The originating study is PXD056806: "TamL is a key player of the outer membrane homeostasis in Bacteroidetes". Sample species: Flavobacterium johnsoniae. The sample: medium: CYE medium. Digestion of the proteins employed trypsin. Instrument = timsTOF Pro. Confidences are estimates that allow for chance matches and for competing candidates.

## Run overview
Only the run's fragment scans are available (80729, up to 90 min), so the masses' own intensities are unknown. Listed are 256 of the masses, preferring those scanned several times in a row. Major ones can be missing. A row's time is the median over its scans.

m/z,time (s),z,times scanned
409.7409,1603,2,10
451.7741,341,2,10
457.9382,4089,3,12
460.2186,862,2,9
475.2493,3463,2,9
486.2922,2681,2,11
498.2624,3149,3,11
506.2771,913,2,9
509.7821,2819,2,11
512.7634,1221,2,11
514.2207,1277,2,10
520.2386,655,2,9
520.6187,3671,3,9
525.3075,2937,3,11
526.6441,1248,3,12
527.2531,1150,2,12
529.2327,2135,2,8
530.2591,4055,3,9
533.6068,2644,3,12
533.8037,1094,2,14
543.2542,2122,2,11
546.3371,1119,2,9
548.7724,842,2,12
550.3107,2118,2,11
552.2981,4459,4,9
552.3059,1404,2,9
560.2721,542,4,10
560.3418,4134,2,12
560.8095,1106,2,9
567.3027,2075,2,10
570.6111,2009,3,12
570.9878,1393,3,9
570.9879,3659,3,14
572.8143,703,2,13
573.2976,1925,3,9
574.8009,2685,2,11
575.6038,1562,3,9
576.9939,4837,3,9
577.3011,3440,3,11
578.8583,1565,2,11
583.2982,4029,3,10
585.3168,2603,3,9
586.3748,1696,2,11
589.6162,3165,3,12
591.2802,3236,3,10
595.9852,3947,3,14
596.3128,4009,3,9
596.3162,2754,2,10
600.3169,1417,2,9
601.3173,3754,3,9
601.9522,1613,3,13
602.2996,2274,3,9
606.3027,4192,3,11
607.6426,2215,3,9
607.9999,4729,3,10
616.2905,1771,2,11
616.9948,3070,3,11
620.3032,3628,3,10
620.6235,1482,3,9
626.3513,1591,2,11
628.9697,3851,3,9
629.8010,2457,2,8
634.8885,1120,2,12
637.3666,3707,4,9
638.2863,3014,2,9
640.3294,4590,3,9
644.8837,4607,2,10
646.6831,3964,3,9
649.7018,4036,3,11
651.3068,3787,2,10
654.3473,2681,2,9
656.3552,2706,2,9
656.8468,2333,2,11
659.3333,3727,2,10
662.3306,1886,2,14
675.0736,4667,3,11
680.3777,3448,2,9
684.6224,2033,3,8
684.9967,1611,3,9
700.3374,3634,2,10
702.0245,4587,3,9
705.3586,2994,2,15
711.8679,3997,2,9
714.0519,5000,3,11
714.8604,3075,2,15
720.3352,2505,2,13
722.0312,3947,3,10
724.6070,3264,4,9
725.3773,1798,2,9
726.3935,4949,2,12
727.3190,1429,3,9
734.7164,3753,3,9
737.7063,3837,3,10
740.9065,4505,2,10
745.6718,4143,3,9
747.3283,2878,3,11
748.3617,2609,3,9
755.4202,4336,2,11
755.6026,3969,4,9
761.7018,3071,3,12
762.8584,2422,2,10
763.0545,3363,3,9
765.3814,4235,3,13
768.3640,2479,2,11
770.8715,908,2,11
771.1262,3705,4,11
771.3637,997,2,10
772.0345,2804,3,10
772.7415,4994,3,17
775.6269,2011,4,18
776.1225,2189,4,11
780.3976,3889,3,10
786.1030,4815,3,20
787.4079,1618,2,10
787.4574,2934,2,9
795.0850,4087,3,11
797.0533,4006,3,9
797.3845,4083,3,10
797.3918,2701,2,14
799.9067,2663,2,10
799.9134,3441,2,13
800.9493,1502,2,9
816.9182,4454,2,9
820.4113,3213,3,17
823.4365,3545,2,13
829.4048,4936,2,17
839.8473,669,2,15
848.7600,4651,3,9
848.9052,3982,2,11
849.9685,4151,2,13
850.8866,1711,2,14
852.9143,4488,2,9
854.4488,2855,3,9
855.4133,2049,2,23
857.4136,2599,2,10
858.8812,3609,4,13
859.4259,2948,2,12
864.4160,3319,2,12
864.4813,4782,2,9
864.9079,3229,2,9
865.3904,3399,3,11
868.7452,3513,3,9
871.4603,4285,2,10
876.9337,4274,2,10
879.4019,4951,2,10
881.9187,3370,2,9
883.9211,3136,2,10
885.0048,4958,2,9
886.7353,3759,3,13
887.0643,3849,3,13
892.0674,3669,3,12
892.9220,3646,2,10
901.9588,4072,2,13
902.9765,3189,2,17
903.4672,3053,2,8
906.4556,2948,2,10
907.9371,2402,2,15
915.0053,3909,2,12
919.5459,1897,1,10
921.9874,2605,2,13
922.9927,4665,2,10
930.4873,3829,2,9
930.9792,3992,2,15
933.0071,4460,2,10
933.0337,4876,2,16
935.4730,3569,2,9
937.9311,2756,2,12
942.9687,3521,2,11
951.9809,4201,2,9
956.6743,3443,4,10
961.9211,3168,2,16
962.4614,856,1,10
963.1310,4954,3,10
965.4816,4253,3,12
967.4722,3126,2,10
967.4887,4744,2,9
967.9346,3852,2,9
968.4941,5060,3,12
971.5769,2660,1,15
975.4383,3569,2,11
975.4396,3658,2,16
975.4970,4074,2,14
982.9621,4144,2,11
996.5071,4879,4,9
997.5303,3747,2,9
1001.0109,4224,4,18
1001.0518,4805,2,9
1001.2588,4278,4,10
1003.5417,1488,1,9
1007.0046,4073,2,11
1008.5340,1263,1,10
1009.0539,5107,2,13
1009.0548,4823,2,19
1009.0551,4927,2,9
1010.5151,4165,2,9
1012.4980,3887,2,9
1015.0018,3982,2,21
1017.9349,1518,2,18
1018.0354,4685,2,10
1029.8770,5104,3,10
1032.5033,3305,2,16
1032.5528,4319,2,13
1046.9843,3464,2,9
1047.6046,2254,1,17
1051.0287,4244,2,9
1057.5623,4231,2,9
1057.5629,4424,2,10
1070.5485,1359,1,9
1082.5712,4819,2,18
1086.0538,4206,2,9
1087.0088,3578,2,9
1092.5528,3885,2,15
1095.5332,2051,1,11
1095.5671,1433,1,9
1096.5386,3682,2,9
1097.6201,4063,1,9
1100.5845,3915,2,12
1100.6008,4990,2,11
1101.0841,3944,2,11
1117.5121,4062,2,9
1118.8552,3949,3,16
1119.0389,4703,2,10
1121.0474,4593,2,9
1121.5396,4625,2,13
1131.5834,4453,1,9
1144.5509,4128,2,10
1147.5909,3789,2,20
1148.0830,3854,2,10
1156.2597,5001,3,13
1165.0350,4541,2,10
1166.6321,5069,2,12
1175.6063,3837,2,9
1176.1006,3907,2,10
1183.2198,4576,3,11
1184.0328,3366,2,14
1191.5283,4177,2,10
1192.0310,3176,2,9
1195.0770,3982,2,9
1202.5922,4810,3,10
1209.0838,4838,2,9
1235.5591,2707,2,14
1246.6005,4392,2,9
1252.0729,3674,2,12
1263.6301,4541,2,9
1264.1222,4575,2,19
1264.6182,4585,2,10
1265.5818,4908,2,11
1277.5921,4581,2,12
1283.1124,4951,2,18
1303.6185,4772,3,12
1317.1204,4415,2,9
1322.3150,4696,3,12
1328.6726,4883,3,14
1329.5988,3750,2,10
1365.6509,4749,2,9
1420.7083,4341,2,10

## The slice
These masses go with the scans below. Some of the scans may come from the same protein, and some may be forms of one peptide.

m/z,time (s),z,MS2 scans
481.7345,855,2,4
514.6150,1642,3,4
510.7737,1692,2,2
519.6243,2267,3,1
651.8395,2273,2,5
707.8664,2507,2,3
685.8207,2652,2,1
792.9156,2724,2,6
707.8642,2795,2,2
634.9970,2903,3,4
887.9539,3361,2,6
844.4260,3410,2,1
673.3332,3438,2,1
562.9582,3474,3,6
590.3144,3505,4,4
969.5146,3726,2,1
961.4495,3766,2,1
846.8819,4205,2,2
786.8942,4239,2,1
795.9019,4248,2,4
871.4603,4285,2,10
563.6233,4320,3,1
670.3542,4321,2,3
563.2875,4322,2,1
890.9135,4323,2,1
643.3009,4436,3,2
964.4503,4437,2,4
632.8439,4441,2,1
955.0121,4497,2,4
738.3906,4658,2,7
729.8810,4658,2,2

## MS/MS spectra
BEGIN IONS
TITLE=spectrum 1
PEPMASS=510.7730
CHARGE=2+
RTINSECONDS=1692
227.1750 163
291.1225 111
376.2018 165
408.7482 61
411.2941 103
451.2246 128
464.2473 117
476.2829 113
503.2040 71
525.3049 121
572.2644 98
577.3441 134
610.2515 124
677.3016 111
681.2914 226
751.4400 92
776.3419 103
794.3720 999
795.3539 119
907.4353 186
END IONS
Candidates, best first:
#1 ILIAC[Carbamidomethyl]N[Deamidated]STK (70%)
From: Peptidase family S9B, dipeptidylpeptidase IV domain protein (Fjoh_1419, A5FK22), if the peptide is right
Annotation: y7+ 794.3720, y6+ 681.2914, b2+ 227.1750, y5+ 610.2515, b4+ 411.2941

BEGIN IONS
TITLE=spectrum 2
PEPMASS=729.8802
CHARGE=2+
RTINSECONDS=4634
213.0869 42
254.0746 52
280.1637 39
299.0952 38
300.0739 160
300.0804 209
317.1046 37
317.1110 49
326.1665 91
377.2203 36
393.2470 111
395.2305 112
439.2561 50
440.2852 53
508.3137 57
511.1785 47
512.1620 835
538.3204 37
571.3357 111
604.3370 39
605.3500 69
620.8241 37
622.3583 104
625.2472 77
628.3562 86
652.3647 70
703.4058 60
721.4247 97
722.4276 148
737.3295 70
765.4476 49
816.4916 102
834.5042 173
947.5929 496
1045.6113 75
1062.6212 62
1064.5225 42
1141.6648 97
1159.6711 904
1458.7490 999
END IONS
Candidates, best first:
#1 SDN[Ammonia-loss]PDLLVNIFTK (70%)
From: DUF4136 domain-containing protein (SAMN05444388_11386, A0A1M6S526), if the peptide is right
Annotation: p+ 1458.7490, y10+ 1159.6711, b5+ 512.1620, y8+ 947.5929, b3+ 300.0804, y7+ 834.5042, y3+ 395.2305, y10-H2O++ 571.3357, y5+ 622.3583, y7-H2O+ 816.4916, y6+ 721.4247, y10-H2O+ 1141.6648, b6+ 625.2472, internal PDLLVN 652.3647, y9+ 1062.6212, y4+ 508.3137, internal LLVN 440.2852, internal PDLL 439.2561, b10+ 1064.5225, internal PD 213.0869, internal PDLLV 538.3204, y3-H2O+ 377.2203

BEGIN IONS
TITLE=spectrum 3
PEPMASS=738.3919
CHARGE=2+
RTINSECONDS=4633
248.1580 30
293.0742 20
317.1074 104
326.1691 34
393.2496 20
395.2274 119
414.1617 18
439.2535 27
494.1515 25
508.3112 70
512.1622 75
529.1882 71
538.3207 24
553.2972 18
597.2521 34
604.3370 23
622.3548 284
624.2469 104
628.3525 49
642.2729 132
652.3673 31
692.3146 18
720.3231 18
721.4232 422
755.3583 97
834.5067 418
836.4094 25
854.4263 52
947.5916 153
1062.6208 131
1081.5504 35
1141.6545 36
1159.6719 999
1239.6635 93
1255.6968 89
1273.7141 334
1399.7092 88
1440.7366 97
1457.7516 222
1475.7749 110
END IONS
Candidates, best first:
#1 SDNPDLLVNIFTK (99%)
From: DUF4136 domain-containing protein (SAMN05444388_11386, A0A1M6S526)
Annotation: y10+ 1159.6719, y6+ 721.4232, y7+ 834.5067, y11+ 1273.7141, y5+ 622.3548, y8+ 947.5916, b6+ 642.2729, y9+ 1062.6208, y3+ 395.2274, p+ 1475.7749, b3+ 317.1074, b7+ 755.3583, y11-H2O+ 1255.6968, b5-NH3+ 512.1622, b5+ 529.1882, y4+ 508.3112, b8+ 854.4263, y11-H2O++ 628.3525, y10-H2O+ 1141.6545, b10+ 1081.5504, internal PDL 326.1691, internal PDLLVN 652.3673, y2+ 248.1580, internal PDLL 439.2535, b8-H2O+ 836.4094, internal PDLLV 538.3207, b4+ 414.1617

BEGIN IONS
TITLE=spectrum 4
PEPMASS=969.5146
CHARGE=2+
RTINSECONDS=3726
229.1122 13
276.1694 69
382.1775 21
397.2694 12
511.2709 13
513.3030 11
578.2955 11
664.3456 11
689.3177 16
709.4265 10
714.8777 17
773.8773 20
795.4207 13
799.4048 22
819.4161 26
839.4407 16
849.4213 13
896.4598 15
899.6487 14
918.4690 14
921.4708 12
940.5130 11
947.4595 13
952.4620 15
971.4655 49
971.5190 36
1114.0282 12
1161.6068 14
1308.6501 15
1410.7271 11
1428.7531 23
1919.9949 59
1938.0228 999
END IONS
Candidates, best first:
#1 AYFKPGIDKVEISDLDK (90%)
From: DUF4136 domain-containing protein (SAMN05444388_11386, A0A1M6S526)
Annotation: p+ 1938.0228, y7+ 819.4161, y13+ 1428.7531, b3+ 382.1775, y13++ 714.8777, b16++ 896.4598, y10+ 1161.6068, y8+ 918.4690, b6+ 664.3456, y13-H2O+ 1410.7271

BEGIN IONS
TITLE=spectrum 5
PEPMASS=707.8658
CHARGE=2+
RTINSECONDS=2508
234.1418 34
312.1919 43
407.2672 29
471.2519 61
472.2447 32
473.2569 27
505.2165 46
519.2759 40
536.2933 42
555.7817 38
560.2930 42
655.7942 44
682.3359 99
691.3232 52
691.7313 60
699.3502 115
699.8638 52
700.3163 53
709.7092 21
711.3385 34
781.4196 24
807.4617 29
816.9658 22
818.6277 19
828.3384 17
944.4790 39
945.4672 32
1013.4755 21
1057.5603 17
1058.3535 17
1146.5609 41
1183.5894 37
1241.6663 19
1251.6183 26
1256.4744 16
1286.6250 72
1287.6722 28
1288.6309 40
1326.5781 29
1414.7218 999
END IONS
Candidates, best first:
#1 KN[Deamidated]NLYVYDVASK (55%)
#2 KNN[Deamidated]LYVYDVASK (40%)
The fragments leave the site open.
From: Peptidase family S9B, dipeptidylpeptidase IV domain protein (Fjoh_1419, A5FK22)
Annotation (best match): p+ 1414.7218, p-NH3++ 699.3502, y6+ 682.3359, y11+ 1286.6250, b4+ 471.2519, y5+ 519.2759, y8+ 944.4790, b9++ 555.7817, y2+ 234.1418, y7+ 781.4196, y9+ 1057.5603

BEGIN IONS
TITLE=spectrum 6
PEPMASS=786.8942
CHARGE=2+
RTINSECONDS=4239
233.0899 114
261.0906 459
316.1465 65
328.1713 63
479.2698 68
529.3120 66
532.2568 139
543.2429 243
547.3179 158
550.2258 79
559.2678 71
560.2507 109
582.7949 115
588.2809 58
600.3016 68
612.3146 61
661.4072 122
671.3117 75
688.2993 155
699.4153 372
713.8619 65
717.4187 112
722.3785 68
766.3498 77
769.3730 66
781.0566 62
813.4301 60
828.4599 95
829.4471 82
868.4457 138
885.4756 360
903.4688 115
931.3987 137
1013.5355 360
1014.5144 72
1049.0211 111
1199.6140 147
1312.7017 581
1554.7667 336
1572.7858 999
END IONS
Candidates, best first:
#1 EMIWQGEGLGTLT[Dehydrated]R (25%)
#2 EMIWQGEGLGT[Dehydrated]LTR (25%)
#3 EMIWQGEGIGT[Dehydrated]LTR (25%)
From: DUF4136 domain-containing protein (SAMN05444388_11386, A0A1M6S526), if the peptide is right
Annotation (best match): p+ 1572.7858, y12+ 1312.7017, b2+ 261.0906, y7+ 699.4153, y9+ 885.4756, y10+ 1013.5355, b5+ 688.2993, y11+ 1199.6140, a4+ 532.2568, y9-NH3+ 868.4457, b8+ 931.3987, b4+ 560.2507, y8+ 828.4599, internal MIWQ 559.2678, y11++ 600.3016, y13++ 722.3785, y5+ 529.3120, y13-NH3++ 713.8619

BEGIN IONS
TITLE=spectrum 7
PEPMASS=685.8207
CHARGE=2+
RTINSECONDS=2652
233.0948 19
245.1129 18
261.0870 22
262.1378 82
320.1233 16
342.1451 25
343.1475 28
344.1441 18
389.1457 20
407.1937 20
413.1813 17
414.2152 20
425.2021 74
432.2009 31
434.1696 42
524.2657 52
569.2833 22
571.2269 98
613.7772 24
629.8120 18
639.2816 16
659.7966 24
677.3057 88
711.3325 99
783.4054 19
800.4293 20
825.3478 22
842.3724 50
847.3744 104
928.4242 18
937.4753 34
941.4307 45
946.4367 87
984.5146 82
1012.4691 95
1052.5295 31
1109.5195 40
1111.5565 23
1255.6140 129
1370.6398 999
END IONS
Candidates, best first:
#1 DGFNHIYVYDK (99%)
From: Peptidase family S9B, dipeptidylpeptidase IV domain protein (Fjoh_1419, A5FK22)
Annotation: p+ 1370.6398, y10+ 1255.6140, b7+ 847.3744, b5+ 571.2269, p-NH3++ 677.3057, b8+ 946.4367, y2+ 262.1378, y3+ 425.2021, y4+ 524.2657, b4+ 434.1696, b9+ 1109.5195, y7+ 937.4753, y6+ 800.4293, internal HIY 414.2152, y3-H2O+ 407.1937, y6-NH3+ 783.4054, b8-H2O+ 928.4242, y2-NH3+ 245.1129, b3+ 320.1233

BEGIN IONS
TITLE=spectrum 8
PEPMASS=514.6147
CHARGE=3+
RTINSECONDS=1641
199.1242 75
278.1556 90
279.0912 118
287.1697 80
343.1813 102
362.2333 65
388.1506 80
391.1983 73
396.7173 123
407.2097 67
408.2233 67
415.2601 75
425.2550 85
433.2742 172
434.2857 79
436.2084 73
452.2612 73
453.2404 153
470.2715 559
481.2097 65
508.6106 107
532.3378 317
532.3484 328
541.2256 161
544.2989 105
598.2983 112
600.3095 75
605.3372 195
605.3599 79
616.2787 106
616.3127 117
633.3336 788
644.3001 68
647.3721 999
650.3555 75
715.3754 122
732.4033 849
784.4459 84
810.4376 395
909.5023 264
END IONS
Candidates, best first:
#1 KNNLYVYDVASKK (99%)
From: Peptidase family S9B, dipeptidylpeptidase IV domain protein (Fjoh_1419, A5FK22)
Annotation: y6+ 647.3721, b6+ 732.4033, b5+ 633.3336, b4+ 470.2715, y7+ 810.4376, y5+ 532.3484, y8+ 909.5023, a5+ 605.3372, y4+ 433.2742, internal YVYD 541.2256, b4-NH3+ 453.2404, y7-H2O++ 396.7173, b6-NH3+ 715.3754, b5-NH3+ 616.3127, p-H2O+++ 508.6106, internal ASK 287.1697, y4-H2O+ 415.2601, y11++ 650.3555, internal NLY 391.1983, b4-H2O+ 452.2612, y3+ 362.2333

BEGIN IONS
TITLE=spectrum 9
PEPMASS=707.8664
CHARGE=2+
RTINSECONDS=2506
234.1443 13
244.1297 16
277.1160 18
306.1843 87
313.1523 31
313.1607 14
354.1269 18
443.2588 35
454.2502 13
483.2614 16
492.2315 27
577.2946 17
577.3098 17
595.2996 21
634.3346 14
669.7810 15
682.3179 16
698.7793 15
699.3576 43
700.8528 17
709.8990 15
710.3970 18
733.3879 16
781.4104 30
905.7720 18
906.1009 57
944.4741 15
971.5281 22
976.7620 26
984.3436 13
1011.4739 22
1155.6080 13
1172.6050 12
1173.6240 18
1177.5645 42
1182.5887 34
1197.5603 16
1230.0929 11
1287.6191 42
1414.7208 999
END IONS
Candidates, best first:
#1 KN[Deamidated]NLYVYDVASK (60%)
From: Peptidase family S9B, dipeptidylpeptidase IV domain protein (Fjoh_1419, A5FK22), if the peptide is right
Annotation: p+ 1414.7208, p-NH3++ 699.3576, y7+ 781.4104, b8+ 1011.4739, y10-H2O++ 577.2946, b6+ 733.3879, b2+ 244.1297, y8+ 944.4741, y2+ 234.1443

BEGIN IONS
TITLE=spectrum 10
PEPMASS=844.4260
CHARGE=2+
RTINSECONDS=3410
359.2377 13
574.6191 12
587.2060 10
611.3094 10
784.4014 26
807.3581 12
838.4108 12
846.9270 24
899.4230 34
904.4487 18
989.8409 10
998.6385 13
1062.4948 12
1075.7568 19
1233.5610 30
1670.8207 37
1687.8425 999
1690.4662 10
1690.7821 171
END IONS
Candidates, best first:
#1 KVNLGNYN[Deamidated]DFYIAR (90%)
From: Peptidase family S9B, dipeptidylpeptidase IV domain protein (Fjoh_1419, A5FK22)
Annotation: p+ 1687.8425, y7+ 899.4230, y10+ 1233.5610, y6+ 784.4014, b8+ 904.4487, y3+ 359.2377, y8+ 1062.4948

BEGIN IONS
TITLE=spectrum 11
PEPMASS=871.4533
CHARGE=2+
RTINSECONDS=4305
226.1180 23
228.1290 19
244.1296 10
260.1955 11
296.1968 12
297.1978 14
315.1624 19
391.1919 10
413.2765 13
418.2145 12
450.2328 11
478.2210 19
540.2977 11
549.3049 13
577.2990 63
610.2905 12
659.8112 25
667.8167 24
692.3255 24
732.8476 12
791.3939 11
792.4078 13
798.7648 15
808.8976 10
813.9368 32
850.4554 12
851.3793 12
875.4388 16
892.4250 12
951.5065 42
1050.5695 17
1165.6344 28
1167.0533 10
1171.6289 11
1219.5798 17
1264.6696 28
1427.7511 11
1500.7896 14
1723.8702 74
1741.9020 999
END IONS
Candidates, best first:
#1 DKAYVDVTDNLTFLK (99%)
From: Peptidase family S9B, dipeptidylpeptidase IV domain protein (Fjoh_1419, A5FK22)
Annotation: b5+ 577.2990, y8+ 951.5065, y14++ 813.9368, y11+ 1264.6696, b12-NH3++ 659.8112, b6+ 692.3255, b2-H2O+ 226.1180, b3+ 315.1624, b4+ 478.2210, y9+ 1050.5695, y7+ 850.4554, b13-H2O++ 732.8476, b8+ 892.4250, y2+ 260.1955, b7+ 791.3939, y12+ 1427.7511, a4+ 450.2328, b2+ 244.1296

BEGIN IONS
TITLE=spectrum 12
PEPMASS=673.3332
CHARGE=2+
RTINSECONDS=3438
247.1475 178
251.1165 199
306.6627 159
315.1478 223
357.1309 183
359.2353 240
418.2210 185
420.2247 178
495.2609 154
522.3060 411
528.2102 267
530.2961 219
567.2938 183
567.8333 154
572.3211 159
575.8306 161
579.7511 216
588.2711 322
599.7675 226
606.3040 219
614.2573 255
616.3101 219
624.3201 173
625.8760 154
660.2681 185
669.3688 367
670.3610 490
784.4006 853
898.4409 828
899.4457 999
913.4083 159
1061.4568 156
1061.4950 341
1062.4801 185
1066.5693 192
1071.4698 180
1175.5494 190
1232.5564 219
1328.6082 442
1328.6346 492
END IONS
Candidates, best first:
#1 LGNYNDFYIAR (99%)
From: Peptidase family S9B, dipeptidylpeptidase IV domain protein (Fjoh_1419, A5FK22)
Annotation: y6+ 784.4006, y7+ 898.4409, y4+ 522.3060, y5+ 669.3688, y8+ 1061.4950, y9++ 588.2711, y3+ 359.2353, y10+ 1232.5564, y9+ 1175.5494, b6-NH3+ 660.2681, internal FYIA 495.2609

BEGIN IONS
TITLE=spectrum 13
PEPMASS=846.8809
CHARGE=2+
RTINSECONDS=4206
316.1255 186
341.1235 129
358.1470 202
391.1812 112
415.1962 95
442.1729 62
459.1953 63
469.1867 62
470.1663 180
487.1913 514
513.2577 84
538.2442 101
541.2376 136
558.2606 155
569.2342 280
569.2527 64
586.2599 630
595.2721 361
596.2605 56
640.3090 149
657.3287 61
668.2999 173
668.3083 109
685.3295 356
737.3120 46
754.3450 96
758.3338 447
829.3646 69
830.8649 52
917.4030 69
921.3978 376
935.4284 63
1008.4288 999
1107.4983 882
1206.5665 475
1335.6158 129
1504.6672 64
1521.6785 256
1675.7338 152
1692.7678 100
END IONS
Candidates, best first:
#1 GNWEVVSYYGFDEK (99%)
From: Peptidase family S9B, dipeptidylpeptidase IV domain protein (Fjoh_1419, A5FK22)
Annotation: y8+ 1008.4288, y9+ 1107.4983, b5+ 586.2599, b4+ 487.1913, y10+ 1206.5665, y6+ 758.3338, y7+ 921.3978, y5+ 595.2721, b6+ 685.3295, b5-NH3+ 569.2342, y12+ 1521.6785, b3+ 358.1470, b4-NH3+ 470.1663, b6-NH3+ 668.2999, b3-NH3+ 341.1235, y11+ 1335.6158, y3+ 391.1812, y11++ 668.3083, y4+ 538.2442, b7-H2O+ 754.3450, internal WEV 415.1962, y12-NH3+ 1504.6672, b8+ 935.4284, a4+ 459.1953, b4-H2O+ 469.1867

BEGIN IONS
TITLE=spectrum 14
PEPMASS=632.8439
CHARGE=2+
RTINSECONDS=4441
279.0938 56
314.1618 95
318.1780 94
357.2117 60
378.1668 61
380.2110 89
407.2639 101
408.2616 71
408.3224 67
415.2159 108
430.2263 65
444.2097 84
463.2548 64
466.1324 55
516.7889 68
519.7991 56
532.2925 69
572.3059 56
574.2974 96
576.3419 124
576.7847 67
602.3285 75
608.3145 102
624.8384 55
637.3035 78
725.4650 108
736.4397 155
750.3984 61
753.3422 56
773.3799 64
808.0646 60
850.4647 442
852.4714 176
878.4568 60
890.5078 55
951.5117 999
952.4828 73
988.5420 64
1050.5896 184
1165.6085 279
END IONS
Relative to scan 11, this peptide measures about 477.22 Da lighter. The peaks in common include scan 11's y7+, y8+ and y9+. Shifted by that mass: that scan's b8+ to 415.2159 (b4+ here).
Candidates, best first:
#1 VDVTDNLTFLK (99%)
From: Peptidase family S9B, dipeptidylpeptidase IV domain protein (Fjoh_1419, A5FK22)
Annotation: y8+ 951.5117, y7+ 850.4647, y10+ 1165.6085, y9+ 1050.5896, b4+ 415.2159, y3+ 407.2639, y10-H2O++ 574.2974, internal TDNL 444.2097, y9-H2O++ 516.7889

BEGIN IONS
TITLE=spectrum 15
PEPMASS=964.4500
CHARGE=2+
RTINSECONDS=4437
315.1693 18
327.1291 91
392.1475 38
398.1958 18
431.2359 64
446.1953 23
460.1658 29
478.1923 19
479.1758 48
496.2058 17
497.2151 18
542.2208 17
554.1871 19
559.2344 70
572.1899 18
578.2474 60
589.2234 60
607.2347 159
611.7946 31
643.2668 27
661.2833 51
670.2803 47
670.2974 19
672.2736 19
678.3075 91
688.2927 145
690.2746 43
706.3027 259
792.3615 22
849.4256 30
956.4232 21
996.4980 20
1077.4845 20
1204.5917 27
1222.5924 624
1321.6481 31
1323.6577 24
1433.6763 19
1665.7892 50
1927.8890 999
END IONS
Candidates, best first:
#1 FDESQVPEFSMSIFHK (99%)
From: Peptidase family S9B, dipeptidylpeptidase IV domain protein (Fjoh_1419, A5FK22)
Annotation: p+ 1927.8890, y10+ 1222.5924, b6+ 706.3027, b5+ 607.2347, b6-H2O+ 688.2927, a6+ 678.3075, y3+ 431.2359, b5-H2O+ 589.2234, y14+ 1665.7892, b4+ 479.1758, b3+ 392.1475, y10++ 611.7946, y11+ 1321.6481, y7+ 849.4256, internal DESQ 460.1658, y10-H2O+ 1204.5917, y8+ 996.4980

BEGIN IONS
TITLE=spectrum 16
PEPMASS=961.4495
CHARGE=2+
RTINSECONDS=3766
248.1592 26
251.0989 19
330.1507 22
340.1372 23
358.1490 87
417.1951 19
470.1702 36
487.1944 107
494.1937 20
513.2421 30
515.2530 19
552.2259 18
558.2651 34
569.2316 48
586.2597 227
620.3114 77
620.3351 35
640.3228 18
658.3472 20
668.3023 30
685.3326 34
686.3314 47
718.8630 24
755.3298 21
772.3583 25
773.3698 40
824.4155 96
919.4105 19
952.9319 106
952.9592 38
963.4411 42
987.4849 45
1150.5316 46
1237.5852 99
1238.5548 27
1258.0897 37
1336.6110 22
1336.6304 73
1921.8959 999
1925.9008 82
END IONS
Relative to scan 13, this peptide measures about 229.14 Da heavier. Recurring here: that scan's b3+, b4+, b5+ and b6+. Shifted by that mass: that scan's y5+ to 824.4155 (y7+ here), y6+ to 987.4849 (y8+ here), y7+ to 1150.5316 (y9+ here), y8+ to 1237.5852 (y10+ here), y9+ to 1336.6304 (y11+ here).
Candidates, best first:
#1 GNWEVVSYYGFDEKTK (99%)
From: Peptidase family S9B, dipeptidylpeptidase IV domain protein (Fjoh_1419, A5FK22)
Annotation: p+ 1921.8959, b5+ 586.2597, b4+ 487.1944, p-NH3++ 952.9319, y10+ 1237.5852, y7+ 824.4155, b3+ 358.1490, y11+ 1336.6304, b5-NH3+ 569.2316, y9+ 1150.5316, y8+ 987.4849, b4-NH3+ 470.1702, y5+ 620.3351, a5+ 558.2651, b6+ 685.3326, b6-NH3+ 668.3023, y2+ 248.1592, b7+ 772.3583, b3-H2O+ 340.1372, a3+ 330.1507, b7-NH3+ 755.3298

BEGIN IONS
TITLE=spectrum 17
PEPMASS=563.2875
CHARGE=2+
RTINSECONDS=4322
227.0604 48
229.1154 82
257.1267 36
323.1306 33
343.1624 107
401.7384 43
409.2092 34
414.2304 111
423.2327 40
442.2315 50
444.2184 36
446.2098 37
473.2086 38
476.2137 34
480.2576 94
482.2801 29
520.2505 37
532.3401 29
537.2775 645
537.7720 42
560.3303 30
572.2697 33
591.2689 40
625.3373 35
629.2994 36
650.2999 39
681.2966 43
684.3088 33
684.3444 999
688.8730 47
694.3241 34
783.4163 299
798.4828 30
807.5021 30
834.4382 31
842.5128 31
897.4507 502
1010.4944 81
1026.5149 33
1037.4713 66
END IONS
Candidates, best first:
#1 VENVFGGTFR (99%)
From: Peptidase family S9B, dipeptidylpeptidase IV domain protein (Fjoh_1419, A5FK22)
Annotation: y6+ 684.3444, y5+ 537.2775, y8+ 897.4507, y7+ 783.4163, b3+ 343.1624, y4+ 480.2576, b2+ 229.1154, b4+ 442.2315, y3+ 423.2327, y5-NH3+ 520.2505, b6-NH3+ 629.2994, b5-NH3+ 572.2697, y9+ 1026.5149

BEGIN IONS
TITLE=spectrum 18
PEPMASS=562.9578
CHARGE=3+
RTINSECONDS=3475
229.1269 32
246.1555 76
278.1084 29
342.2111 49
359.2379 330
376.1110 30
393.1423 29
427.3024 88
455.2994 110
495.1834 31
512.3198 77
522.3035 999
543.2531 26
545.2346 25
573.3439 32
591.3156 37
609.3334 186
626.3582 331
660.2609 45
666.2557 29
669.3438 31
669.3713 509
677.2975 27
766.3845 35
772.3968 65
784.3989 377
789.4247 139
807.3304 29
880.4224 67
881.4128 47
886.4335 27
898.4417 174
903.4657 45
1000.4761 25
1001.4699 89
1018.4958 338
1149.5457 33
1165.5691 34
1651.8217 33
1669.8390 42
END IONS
Compared with scan 10, this peptide measures about 0.99 Da lighter. Shared peaks include that scan's y3+ and y6+. Shifted by that mass: that scan's b8+ to 903.4657, y7+ to 898.4417.
Candidates, best first:
#1 KVNLGNYNDFYIAR (99%)
From: Peptidase family S9B, dipeptidylpeptidase IV domain protein (Fjoh_1419, A5FK22)
Annotation: y4+ 522.3035, y5+ 669.3713, y6+ 784.3989, b9+ 1018.4958, b6+ 626.3582, y3+ 359.2379, b6-NH3+ 609.3334, y7+ 898.4417, b7+ 789.4247, b4+ 455.2994, b9-NH3+ 1001.4699, a4+ 427.3024, b5+ 512.3198, y2+ 246.1555, y7-H2O+ 880.4224, b7-NH3+ 772.3968, b3+ 342.2111, y7-NH3+ 881.4128, b8+ 903.4657, y6-H2O+ 766.3845, b10+ 1165.5691, y2-NH3+ 229.1269, internal YND 393.1423, b8-NH3+ 886.4335, b9-H2O+ 1000.4761

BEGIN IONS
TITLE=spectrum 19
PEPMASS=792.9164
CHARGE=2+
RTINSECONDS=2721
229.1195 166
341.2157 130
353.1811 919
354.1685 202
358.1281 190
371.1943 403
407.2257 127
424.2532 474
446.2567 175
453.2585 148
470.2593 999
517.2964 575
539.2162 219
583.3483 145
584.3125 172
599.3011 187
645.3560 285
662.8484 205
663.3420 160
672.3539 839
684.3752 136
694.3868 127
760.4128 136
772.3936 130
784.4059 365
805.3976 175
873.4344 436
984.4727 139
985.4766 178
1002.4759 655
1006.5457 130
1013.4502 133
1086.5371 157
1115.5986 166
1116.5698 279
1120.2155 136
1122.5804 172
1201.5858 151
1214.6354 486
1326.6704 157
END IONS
Candidates, best first:
#1 EIQVIENNQALADK (99%)
From: Peptidase family S9B, dipeptidylpeptidase IV domain protein (Fjoh_1419, A5FK22)
Annotation: b4+ 470.2593, b3-H2O+ 353.1811, y9+ 1002.4759, y5+ 517.2964, y11+ 1214.6354, y8+ 873.4344, b3+ 371.1943, p-NH3++ 784.4059, y6+ 645.3560, y12-H2O++ 662.8484, b3-NH3+ 354.1685, y11-NH3++ 599.3011, y9-NH3+ 985.4766, y4+ 446.2567, y12-NH3++ 663.3420, b5+ 583.3483, y9-H2O+ 984.4727, internal IQV 341.2157, b6-H2O+ 694.3868

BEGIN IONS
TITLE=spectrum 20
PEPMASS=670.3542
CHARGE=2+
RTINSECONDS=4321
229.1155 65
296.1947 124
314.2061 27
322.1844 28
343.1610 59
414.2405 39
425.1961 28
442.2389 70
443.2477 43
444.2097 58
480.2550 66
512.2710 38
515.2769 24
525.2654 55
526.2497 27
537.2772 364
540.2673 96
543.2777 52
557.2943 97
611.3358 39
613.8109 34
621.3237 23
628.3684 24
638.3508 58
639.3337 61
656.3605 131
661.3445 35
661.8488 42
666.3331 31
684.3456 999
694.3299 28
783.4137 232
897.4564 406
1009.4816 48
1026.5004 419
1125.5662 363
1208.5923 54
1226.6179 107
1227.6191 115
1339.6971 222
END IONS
Against scan 17, this peptide measures about 214.13 Da heavier. Shared peaks include scan 17's y4+, y5+, y6+, y7+, y8+ and y9+. Moved by the same mass: that scan's b2+ to 443.2477 (b4+ here), b3+ to 557.2943 (b5+ here), b4+ to 656.3605 (b6+ here).
Candidates, best first:
#1 ITVENVFGGTFR (99%)
From: Peptidase family S9B, dipeptidylpeptidase IV domain protein (Fjoh_1419, A5FK22)
Annotation: y6+ 684.3456, y9+ 1026.5004, y8+ 897.4564, y5+ 537.2772, y10+ 1125.5662, y7+ 783.4137, p+ 1339.6971, b6+ 656.3605, b3-H2O+ 296.1947, y11+ isotope 1227.6191, y11+ 1226.6179, b5+ 557.2943, b5-NH3+ 540.2673, y4+ 480.2550, b6-NH3+ 639.3337, internal VEN 343.1610, b6-H2O+ 638.3508, internal TVEN 444.2097, y9-NH3+ 1009.4816, b4+ 443.2477, p-H2O++ isotope 661.8488, p-H2O++ 661.3445, y11++ 613.8109, y6-H2O+ 666.3331, y2+ 322.1844, b3+ 314.2061, a6+ 628.3684

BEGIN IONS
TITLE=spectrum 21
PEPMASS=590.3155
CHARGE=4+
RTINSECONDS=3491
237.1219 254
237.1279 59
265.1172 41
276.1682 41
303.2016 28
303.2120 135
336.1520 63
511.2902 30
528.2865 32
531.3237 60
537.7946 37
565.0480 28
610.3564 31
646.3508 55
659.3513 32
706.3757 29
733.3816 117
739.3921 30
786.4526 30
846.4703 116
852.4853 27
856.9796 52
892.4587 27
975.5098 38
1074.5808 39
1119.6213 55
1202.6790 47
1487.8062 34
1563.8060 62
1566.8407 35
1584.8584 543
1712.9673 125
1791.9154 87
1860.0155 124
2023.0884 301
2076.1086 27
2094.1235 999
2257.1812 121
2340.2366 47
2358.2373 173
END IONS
Candidates, best first:
#1 TYAYFKPGIDKVEISDLDKR (99%)
From: DUF4136 domain-containing protein (SAMN05444388_11386, A0A1M6S526)
Annotation: y18+ 2094.1235, y14+ 1584.8584, y17+ 2023.0884, a2+ 237.1219, p+ 2358.2373, y2+ 303.2120, y15+ 1712.9673, y16+ 1860.0155, y19+ 2257.1812, y6+ 733.3816, y7+ 846.4703, b3+ 336.1520, y4+ 531.3237, y5+ 646.3508, y15++ 856.9796, y10+ 1202.6790, b2+ 265.1172, internal FK 276.1682, y9+ 1074.5808, y8+ 975.5098, y9++ 537.7946, y14-H2O+ 1566.8407, y13+ 1487.8062, y11++ 659.3513, internal PGIDKV 610.3564, internal PGIDK 511.2902, y19++++ 565.0480, y18-H2O+ 2076.1086

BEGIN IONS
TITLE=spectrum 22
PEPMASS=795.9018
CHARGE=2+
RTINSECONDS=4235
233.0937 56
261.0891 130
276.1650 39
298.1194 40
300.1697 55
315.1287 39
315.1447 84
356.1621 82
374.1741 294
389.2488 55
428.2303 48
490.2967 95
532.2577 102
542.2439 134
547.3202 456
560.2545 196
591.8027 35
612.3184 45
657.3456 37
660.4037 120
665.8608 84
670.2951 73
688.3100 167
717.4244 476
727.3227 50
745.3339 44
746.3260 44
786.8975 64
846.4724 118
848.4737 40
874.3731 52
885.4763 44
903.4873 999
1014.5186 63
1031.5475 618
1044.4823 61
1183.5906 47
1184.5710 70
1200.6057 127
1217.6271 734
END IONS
Candidates, best first:
#1 EMIWQGEGIGTLTR (70%)
#2 EMIWQGEGLGTLTR (25%)
The I/L forms fit the peaks equally well.
From: DUF4136 domain-containing protein (SAMN05444388_11386, A0A1M6S526)
Annotation (best match): y9+ 903.4873, y11+ 1217.6271, y10+ 1031.5475, y7+ 717.4244, y5+ 547.3202, b3+ 374.1741, b4+ 560.2545, b5+ 688.3100, b4-H2O+ 542.2439, b2+ 261.0891, y11-NH3+ 1200.6057, y6+ 660.4037, y8+ 846.4724, a4+ 532.2577, y4+ 490.2967, internal WQ 315.1447, y12++ 665.8608, b3-H2O+ 356.1621, b5-H2O+ 670.2951, p-H2O++ 786.8975, y10-NH3+ 1014.5186, b9+ 1044.4823, a2+ 233.0937, y3+ 389.2488, internal IW 300.1697, b7+ 874.3731, b6-H2O+ 727.3227, internal IWQ 428.2303, y9-H2O+ 885.4763, b6+ 745.3339, internal QGE 315.1287, y2+ 276.1650, y12-NH3++ 657.3456

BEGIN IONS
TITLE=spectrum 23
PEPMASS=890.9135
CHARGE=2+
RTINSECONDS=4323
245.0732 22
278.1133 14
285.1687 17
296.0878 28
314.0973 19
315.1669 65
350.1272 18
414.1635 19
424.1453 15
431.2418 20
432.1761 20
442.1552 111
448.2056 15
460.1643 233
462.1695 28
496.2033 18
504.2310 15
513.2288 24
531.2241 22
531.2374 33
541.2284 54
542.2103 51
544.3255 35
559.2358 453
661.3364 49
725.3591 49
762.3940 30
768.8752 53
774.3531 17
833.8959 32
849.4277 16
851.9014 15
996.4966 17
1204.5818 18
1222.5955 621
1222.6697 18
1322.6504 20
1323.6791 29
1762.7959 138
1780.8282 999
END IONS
Compared with scan 15, this peptide measures about 147.07 Da lighter. Shared peaks include scan 15's y3+, y7+, y8+ and y10+. Moved by the same mass: that scan's b3+ to 245.0732 (b2+ here), b5+ to 460.1643 (b4+ here), b6+ to 559.2358 (b5+ here).
Candidates, best first:
#1 DESQVPEFSMSIFHK (99%)
From: Peptidase family S9B, dipeptidylpeptidase IV domain protein (Fjoh_1419, A5FK22)
Annotation: p+ 1780.8282, y10+ 1222.5955, b5+ 559.2358, b4+ 460.1643, b4-H2O+ 442.1552, internal SQV 315.1669, b5-H2O+ 541.2284, y13++ 768.8752, b5-NH3+ 542.2103, y12++ 725.3591, y11++ 661.3364, y4+ 544.3255, a5+ 531.2374, y6+ 762.3940, b2+ 245.0732, y3+ 431.2418, b3-H2O+ 314.0973, y10-H2O+ 1204.5818, y8+ 996.4966, y7+ 849.4277

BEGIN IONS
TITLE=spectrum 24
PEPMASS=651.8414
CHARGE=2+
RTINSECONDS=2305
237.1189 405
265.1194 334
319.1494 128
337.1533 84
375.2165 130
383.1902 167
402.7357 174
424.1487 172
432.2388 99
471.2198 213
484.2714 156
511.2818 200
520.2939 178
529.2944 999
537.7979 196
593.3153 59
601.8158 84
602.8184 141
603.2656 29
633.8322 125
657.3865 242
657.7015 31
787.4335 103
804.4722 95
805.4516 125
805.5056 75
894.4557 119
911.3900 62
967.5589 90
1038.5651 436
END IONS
Compared with scan 21, this peptide measures about 1055.56 Da lighter. Recurring here: scan 21's b2+. Shifted by that mass: that scan's y13+ to 432.2388 (y4+ here), y14+ to 529.2944 (y5+ here), y18+ to 1038.5651 (y9+ here).
Candidates, best first:
#1 TYAYFKPGIDK (99%)
From: DUF4136 domain-containing protein (SAMN05444388_11386, A0A1M6S526)
Annotation: y5+ 529.2944, y9+ 1038.5651, a2+ 237.1189, b2+ 265.1194, y6+ 657.3865, y5-H2O+ 511.2818, y7++ 402.7357, y8++ 484.2714, y3+ 375.2165, y7-NH3+ 787.4335, y4+ 432.2388, y7+ 804.4722

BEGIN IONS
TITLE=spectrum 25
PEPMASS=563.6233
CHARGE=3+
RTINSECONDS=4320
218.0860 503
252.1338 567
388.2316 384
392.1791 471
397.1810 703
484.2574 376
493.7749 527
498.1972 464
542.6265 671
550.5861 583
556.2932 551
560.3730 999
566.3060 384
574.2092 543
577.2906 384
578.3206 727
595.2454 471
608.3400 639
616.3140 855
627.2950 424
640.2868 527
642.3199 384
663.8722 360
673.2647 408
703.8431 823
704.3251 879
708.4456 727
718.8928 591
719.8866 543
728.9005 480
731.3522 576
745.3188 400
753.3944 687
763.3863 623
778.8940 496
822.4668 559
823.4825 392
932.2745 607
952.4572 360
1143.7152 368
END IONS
Candidates, best first:
#1 SM[Oxidation]QIDLYDFATLKK (90%)
From: Peptidase family S9B, dipeptidylpeptidase IV domain protein (Fjoh_1419, A5FK22)
Annotation: y5+ 560.3730, b6+ 704.3251, y12-H2O++ 718.8928, y7+ 822.4668, b5-NH3+ 574.2092, y8-H2O++ 484.2574, y11++ 663.8722

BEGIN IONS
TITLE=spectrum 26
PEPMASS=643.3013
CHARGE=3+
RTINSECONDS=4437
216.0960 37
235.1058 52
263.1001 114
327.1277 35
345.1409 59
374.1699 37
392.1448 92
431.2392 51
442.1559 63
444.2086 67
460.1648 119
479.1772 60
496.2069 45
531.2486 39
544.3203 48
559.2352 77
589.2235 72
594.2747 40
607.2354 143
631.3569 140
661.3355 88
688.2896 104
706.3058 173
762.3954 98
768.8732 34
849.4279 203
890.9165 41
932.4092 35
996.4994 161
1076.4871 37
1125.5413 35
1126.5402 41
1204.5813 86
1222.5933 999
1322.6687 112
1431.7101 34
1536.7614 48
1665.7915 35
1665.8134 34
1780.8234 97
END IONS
Same neutral mass as scan 15, at another charge and at about the same time. Recurring here: scan 15's b4+, b5+, b6+, y3+, y7+, y8+, y10+ and y14+.
Candidates, best first:
#1 FDESQVPEFSMSIFHK (99%)
From: Peptidase family S9B, dipeptidylpeptidase IV domain protein (Fjoh_1419, A5FK22)
Annotation: y10+ 1222.5933, y7+ 849.4279, b6+ 706.3058, y8+ 996.4994, b5+ 607.2354, y5+ 631.3569, internal DESQ 460.1648, b2+ 263.1001, b6-H2O+ 688.2896, y6+ 762.3954, y15+ 1780.8234, b3+ 392.1448, y11++ 661.3355, y10-H2O+ 1204.5813, b5-H2O+ 589.2235, internal ESQV 444.2086, b4+ 479.1772, internal ESQ 345.1409, a2+ 235.1058, y3+ 431.2392, y4+ 544.3203, y13+ 1536.7614, y9+ isotope 1126.5402, y15++ 890.9165, y15+++ 594.2747, internal PEF 374.1699, internal SQ 216.0960, y14+ 1665.7915, b8+ 932.4092, internal ESQ-H2O 327.1277, y9+ 1125.5413, y13++ 768.8732, y12-H2O+ 1431.7101

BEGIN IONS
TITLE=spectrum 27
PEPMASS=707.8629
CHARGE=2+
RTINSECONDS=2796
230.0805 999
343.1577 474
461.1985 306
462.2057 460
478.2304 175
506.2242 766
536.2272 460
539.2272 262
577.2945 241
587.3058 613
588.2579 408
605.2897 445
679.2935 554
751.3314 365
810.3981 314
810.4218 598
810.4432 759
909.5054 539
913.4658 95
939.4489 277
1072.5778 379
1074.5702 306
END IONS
Candidates, best first:
#1 N[Deamidated]NLYVYDVASKK (40%)
#2 NN[Deamidated]LYVYDVASKK (35%)
The fragments leave the site open.
From: Peptidase family S9B, dipeptidylpeptidase IV domain protein (Fjoh_1419, A5FK22), if the peptide is right
Annotation (best match): b2+ 230.0805, b4+ 506.2242, y7+ 810.4432, y8+ 909.5054, b3+ 343.1577, b5+ 605.2897, b5-NH3+ 588.2579, y9+ 1072.5778, b6-NH3+ 751.3314, a5+ 577.2945, a4+ 478.2304

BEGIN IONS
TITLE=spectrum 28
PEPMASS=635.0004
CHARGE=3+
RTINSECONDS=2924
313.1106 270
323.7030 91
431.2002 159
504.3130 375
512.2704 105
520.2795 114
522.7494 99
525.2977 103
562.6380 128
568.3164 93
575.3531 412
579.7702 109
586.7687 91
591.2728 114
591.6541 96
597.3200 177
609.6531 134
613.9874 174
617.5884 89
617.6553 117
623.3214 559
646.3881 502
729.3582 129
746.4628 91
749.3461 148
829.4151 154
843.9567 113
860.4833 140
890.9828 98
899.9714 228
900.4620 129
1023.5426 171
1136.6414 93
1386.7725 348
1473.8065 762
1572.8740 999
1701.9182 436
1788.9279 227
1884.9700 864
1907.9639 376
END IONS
Candidates, best first:
#1 NSEVSLHIYDVAAGTAKK (99%)
From: Peptidase family S9B, dipeptidylpeptidase IV domain protein (Fjoh_1419, A5FK22)
Annotation: y15+ 1572.8740, y14+ 1473.8065, y7+ 646.3881, y16+ 1701.9182, y6+ 575.3531, y5+ 504.3130, y13+ 1386.7725, b3-H2O+ 313.1106, y17+ 1788.9279, y10+ 1023.5426, b7-H2O+ 749.3461, y9+ 860.4833, b10++ 579.7702, y10++ 512.2704, y11+ 1136.6414, y7++ 323.7030

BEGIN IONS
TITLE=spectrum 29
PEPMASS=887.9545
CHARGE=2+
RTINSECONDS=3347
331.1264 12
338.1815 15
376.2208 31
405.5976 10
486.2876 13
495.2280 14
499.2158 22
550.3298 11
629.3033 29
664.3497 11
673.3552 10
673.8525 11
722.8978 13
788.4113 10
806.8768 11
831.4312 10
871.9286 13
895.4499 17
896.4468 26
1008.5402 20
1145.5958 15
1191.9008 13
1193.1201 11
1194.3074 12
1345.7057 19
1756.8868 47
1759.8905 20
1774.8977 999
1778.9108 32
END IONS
Compared with scan 28, the neutral mass is about 128.08 Da lighter. Shifted by that mass: that scan's y5+ to 376.2208 (y4+ here), y10+ to 895.4499 (y9+ here), y11+ to 1008.5402 (y10+ here), y14+ to 1345.7057 (y13+ here).
Candidates, best first:
#1 NSEVSLHIYDVAAGTAK (90%)
From: Peptidase family S9B, dipeptidylpeptidase IV domain protein (Fjoh_1419, A5FK22)
Annotation: p+ 1774.8977, y4+ 376.2208, b11++ 629.3033, b5-H2O+ 499.2158, y10+ 1008.5402, y13+ 1345.7057, y9+ 895.4499, y11+ 1145.5958, y14++ 722.8978, b3+ 331.1264, y13-H2O++ 664.3497, y13++ isotope 673.8525, y13++ 673.3552

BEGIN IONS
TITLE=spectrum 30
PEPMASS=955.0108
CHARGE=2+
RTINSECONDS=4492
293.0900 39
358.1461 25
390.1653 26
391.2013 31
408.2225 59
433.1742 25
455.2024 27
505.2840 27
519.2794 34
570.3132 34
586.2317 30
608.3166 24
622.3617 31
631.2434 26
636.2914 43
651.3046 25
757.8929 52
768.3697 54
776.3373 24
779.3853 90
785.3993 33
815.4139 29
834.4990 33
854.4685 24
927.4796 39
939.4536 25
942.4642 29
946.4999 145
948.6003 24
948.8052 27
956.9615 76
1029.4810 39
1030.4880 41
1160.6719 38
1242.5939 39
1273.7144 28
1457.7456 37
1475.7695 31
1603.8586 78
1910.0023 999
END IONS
Relative to scan 3, the neutral mass is about 433.24 Da heavier. Recurring here: scan 3's y5+, y7+ and y11+.
Candidates, best first:
#1 GFTKSDNPDLLVNIFTK (90%)
From: DUF4136 domain-containing protein (SAMN05444388_11386, A0A1M6S526)
Annotation: p-NH3++ 946.4999, y14+ 1603.8586, b14++ 757.8929, b6+ 636.2914, y13-H2O+ 1457.7456, y7+ 834.4990, y5+ 622.3617, y13+ 1475.7695, y11+ 1273.7144

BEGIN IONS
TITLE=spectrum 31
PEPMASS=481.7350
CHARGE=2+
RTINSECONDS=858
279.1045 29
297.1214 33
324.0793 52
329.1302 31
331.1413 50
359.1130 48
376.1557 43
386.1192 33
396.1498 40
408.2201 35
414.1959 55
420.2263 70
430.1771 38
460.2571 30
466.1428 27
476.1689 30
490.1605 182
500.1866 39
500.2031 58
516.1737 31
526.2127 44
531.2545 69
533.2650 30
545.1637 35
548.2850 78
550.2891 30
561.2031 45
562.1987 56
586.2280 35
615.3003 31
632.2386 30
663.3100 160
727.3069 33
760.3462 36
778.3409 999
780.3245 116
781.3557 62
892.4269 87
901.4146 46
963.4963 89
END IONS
Candidates, best first:
#1 AIDDQMAAK (99%)
From: DUF4136 domain-containing protein (SAMN05444388_11386, A0A1M6S526)
Annotation: y7+ 778.3409, internal DDQM 490.1605, y6+ 663.3100, y5+ 548.2850, y4+ 420.2263, y5-NH3+ 531.2545, internal QMA 331.1413, b5-NH3+ 526.2127, b7-H2O+ 727.3069

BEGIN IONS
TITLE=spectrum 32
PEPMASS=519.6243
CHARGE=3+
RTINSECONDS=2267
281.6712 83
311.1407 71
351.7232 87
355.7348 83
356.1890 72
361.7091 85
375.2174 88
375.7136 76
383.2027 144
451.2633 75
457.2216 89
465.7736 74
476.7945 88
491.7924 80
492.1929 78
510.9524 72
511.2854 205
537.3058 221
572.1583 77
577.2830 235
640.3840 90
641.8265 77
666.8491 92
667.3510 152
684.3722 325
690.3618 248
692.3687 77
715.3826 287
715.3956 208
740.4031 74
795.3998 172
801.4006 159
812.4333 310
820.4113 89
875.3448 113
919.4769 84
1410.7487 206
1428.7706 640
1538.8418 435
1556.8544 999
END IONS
Candidates, best first:
#1 KPGIDKVEISDLDK (75%)
From: DUF4136 domain-containing protein (SAMN05444388_11386, A0A1M6S526), if the peptide is right
Annotation: p+ 1556.8544, y13+ 1428.7706, y6+ 690.3618, y5+ 577.2830, b13+ 1410.7487, b5+ 511.2854, y7-H2O+ 801.4006, y3+ 375.2174

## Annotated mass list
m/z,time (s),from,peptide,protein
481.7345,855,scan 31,AIDDQMAAK,DUF4136 domain-containing protein (A0A1M6S526)
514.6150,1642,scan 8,KNNLYVYDVASKK,"Peptidase family S9B, dipeptidylpeptidase IV domain protein (A5FK22)"
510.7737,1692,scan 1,ILIAC[Carbamidomethyl]N[Deamidated]STK (uncertain),"Peptidase family S9B, dipeptidylpeptidase IV domain protein (A5FK22), if the peptide is right"
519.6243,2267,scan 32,KPGIDKVEISDLDK (uncertain),"DUF4136 domain-containing protein (A0A1M6S526), if the peptide is right"
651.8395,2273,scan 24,TYAYFKPGIDK,DUF4136 domain-containing protein (A0A1M6S526)
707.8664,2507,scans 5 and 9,KN[Deamidated]NLYVYDVASK (uncertain),"Peptidase family S9B, dipeptidylpeptidase IV domain protein (A5FK22), if the peptide is right"
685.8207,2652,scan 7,DGFNHIYVYDK,"Peptidase family S9B, dipeptidylpeptidase IV domain protein (A5FK22)"
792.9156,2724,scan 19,EIQVIENNQALADK,"Peptidase family S9B, dipeptidylpeptidase IV domain protein (A5FK22)"
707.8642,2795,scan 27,N[Deamidated]NLYVYDVASKK (only a guess),"Peptidase family S9B, dipeptidylpeptidase IV domain protein (A5FK22), if the peptide is right"
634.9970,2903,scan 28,NSEVSLHIYDVAAGTAKK,"Peptidase family S9B, dipeptidylpeptidase IV domain protein (A5FK22)"
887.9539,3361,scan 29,NSEVSLHIYDVAAGTAK,"Peptidase family S9B, dipeptidylpeptidase IV domain protein (A5FK22)"
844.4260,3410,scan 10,KVNLGNYN[Deamidated]DFYIAR,"Peptidase family S9B, dipeptidylpeptidase IV domain protein (A5FK22)"
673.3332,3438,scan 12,LGNYNDFYIAR,"Peptidase family S9B, dipeptidylpeptidase IV domain protein (A5FK22)"
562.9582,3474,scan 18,KVNLGNYNDFYIAR,"Peptidase family S9B, dipeptidylpeptidase IV domain protein (A5FK22)"
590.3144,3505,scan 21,TYAYFKPGIDKVEISDLDKR,DUF4136 domain-containing protein (A0A1M6S526)
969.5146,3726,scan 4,AYFKPGIDKVEISDLDK,DUF4136 domain-containing protein (A0A1M6S526)
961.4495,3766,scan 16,GNWEVVSYYGFDEKTK,"Peptidase family S9B, dipeptidylpeptidase IV domain protein (A5FK22)"
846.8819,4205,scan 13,GNWEVVSYYGFDEK,"Peptidase family S9B, dipeptidylpeptidase IV domain protein (A5FK22)"
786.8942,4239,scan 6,EMIWQGEGLGTLT[Dehydrated]R (only a guess),"DUF4136 domain-containing protein (A0A1M6S526), if the peptide is right"
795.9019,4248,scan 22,EMIWQGEGIGTLTR (I or L uncertain),DUF4136 domain-containing protein (A0A1M6S526)
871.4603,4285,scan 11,DKAYVDVTDNLTFLK,"Peptidase family S9B, dipeptidylpeptidase IV domain protein (A5FK22)"
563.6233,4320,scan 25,SM[Oxidation]QIDLYDFATLKK,"Peptidase family S9B, dipeptidylpeptidase IV domain protein (A5FK22)"
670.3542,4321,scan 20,ITVENVFGGTFR,"Peptidase family S9B, dipeptidylpeptidase IV domain protein (A5FK22)"
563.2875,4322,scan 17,VENVFGGTFR,"Peptidase family S9B, dipeptidylpeptidase IV domain protein (A5FK22)"
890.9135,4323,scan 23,DESQVPEFSMSIFHK,"Peptidase family S9B, dipeptidylpeptidase IV domain protein (A5FK22)"
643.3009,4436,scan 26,FDESQVPEFSMSIFHK,"Peptidase family S9B, dipeptidylpeptidase IV domain protein (A5FK22)"
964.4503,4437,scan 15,FDESQVPEFSMSIFHK,"Peptidase family S9B, dipeptidylpeptidase IV domain protein (A5FK22)"
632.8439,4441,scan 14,VDVTDNLTFLK,"Peptidase family S9B, dipeptidylpeptidase IV domain protein (A5FK22)"
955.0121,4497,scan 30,GFTKSDNPDLLVNIFTK,DUF4136 domain-containing protein (A0A1M6S526)
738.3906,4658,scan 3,SDNPDLLVNIFTK,DUF4136 domain-containing protein (A0A1M6S526)
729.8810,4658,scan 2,SDN[Ammonia-loss]PDLLVNIFTK (uncertain),"DUF4136 domain-containing protein (A0A1M6S526), if the peptide is right"

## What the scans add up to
- Scans 3, 4, 21, 22, 24, 30 and 31: 7 peptides of DUF4136 domain-containing protein (SAMN05444388_11386, A0A1M6S526). These scans cover residues 38-57, 62-87 and 140-153 of its 178 residues. Scans 2, 6 and 32 may belong here too.
- Scans 5, 7, 8, 10, 11, 12, 13, 14, 15, 16, 17, 18, 19, 20, 23, 25, 26, 28 and 29: 17 peptides of Peptidase family S9B, dipeptidylpeptidase IV domain protein (Fjoh_1419, A5FK22). These scans cover residues 23-34, 61-74, 156-168, 214-229, 247-277, 319-333, 344-354, 365-380 and 450-463 of its 723 residues. Scans 1, 9 and 27 may belong here too.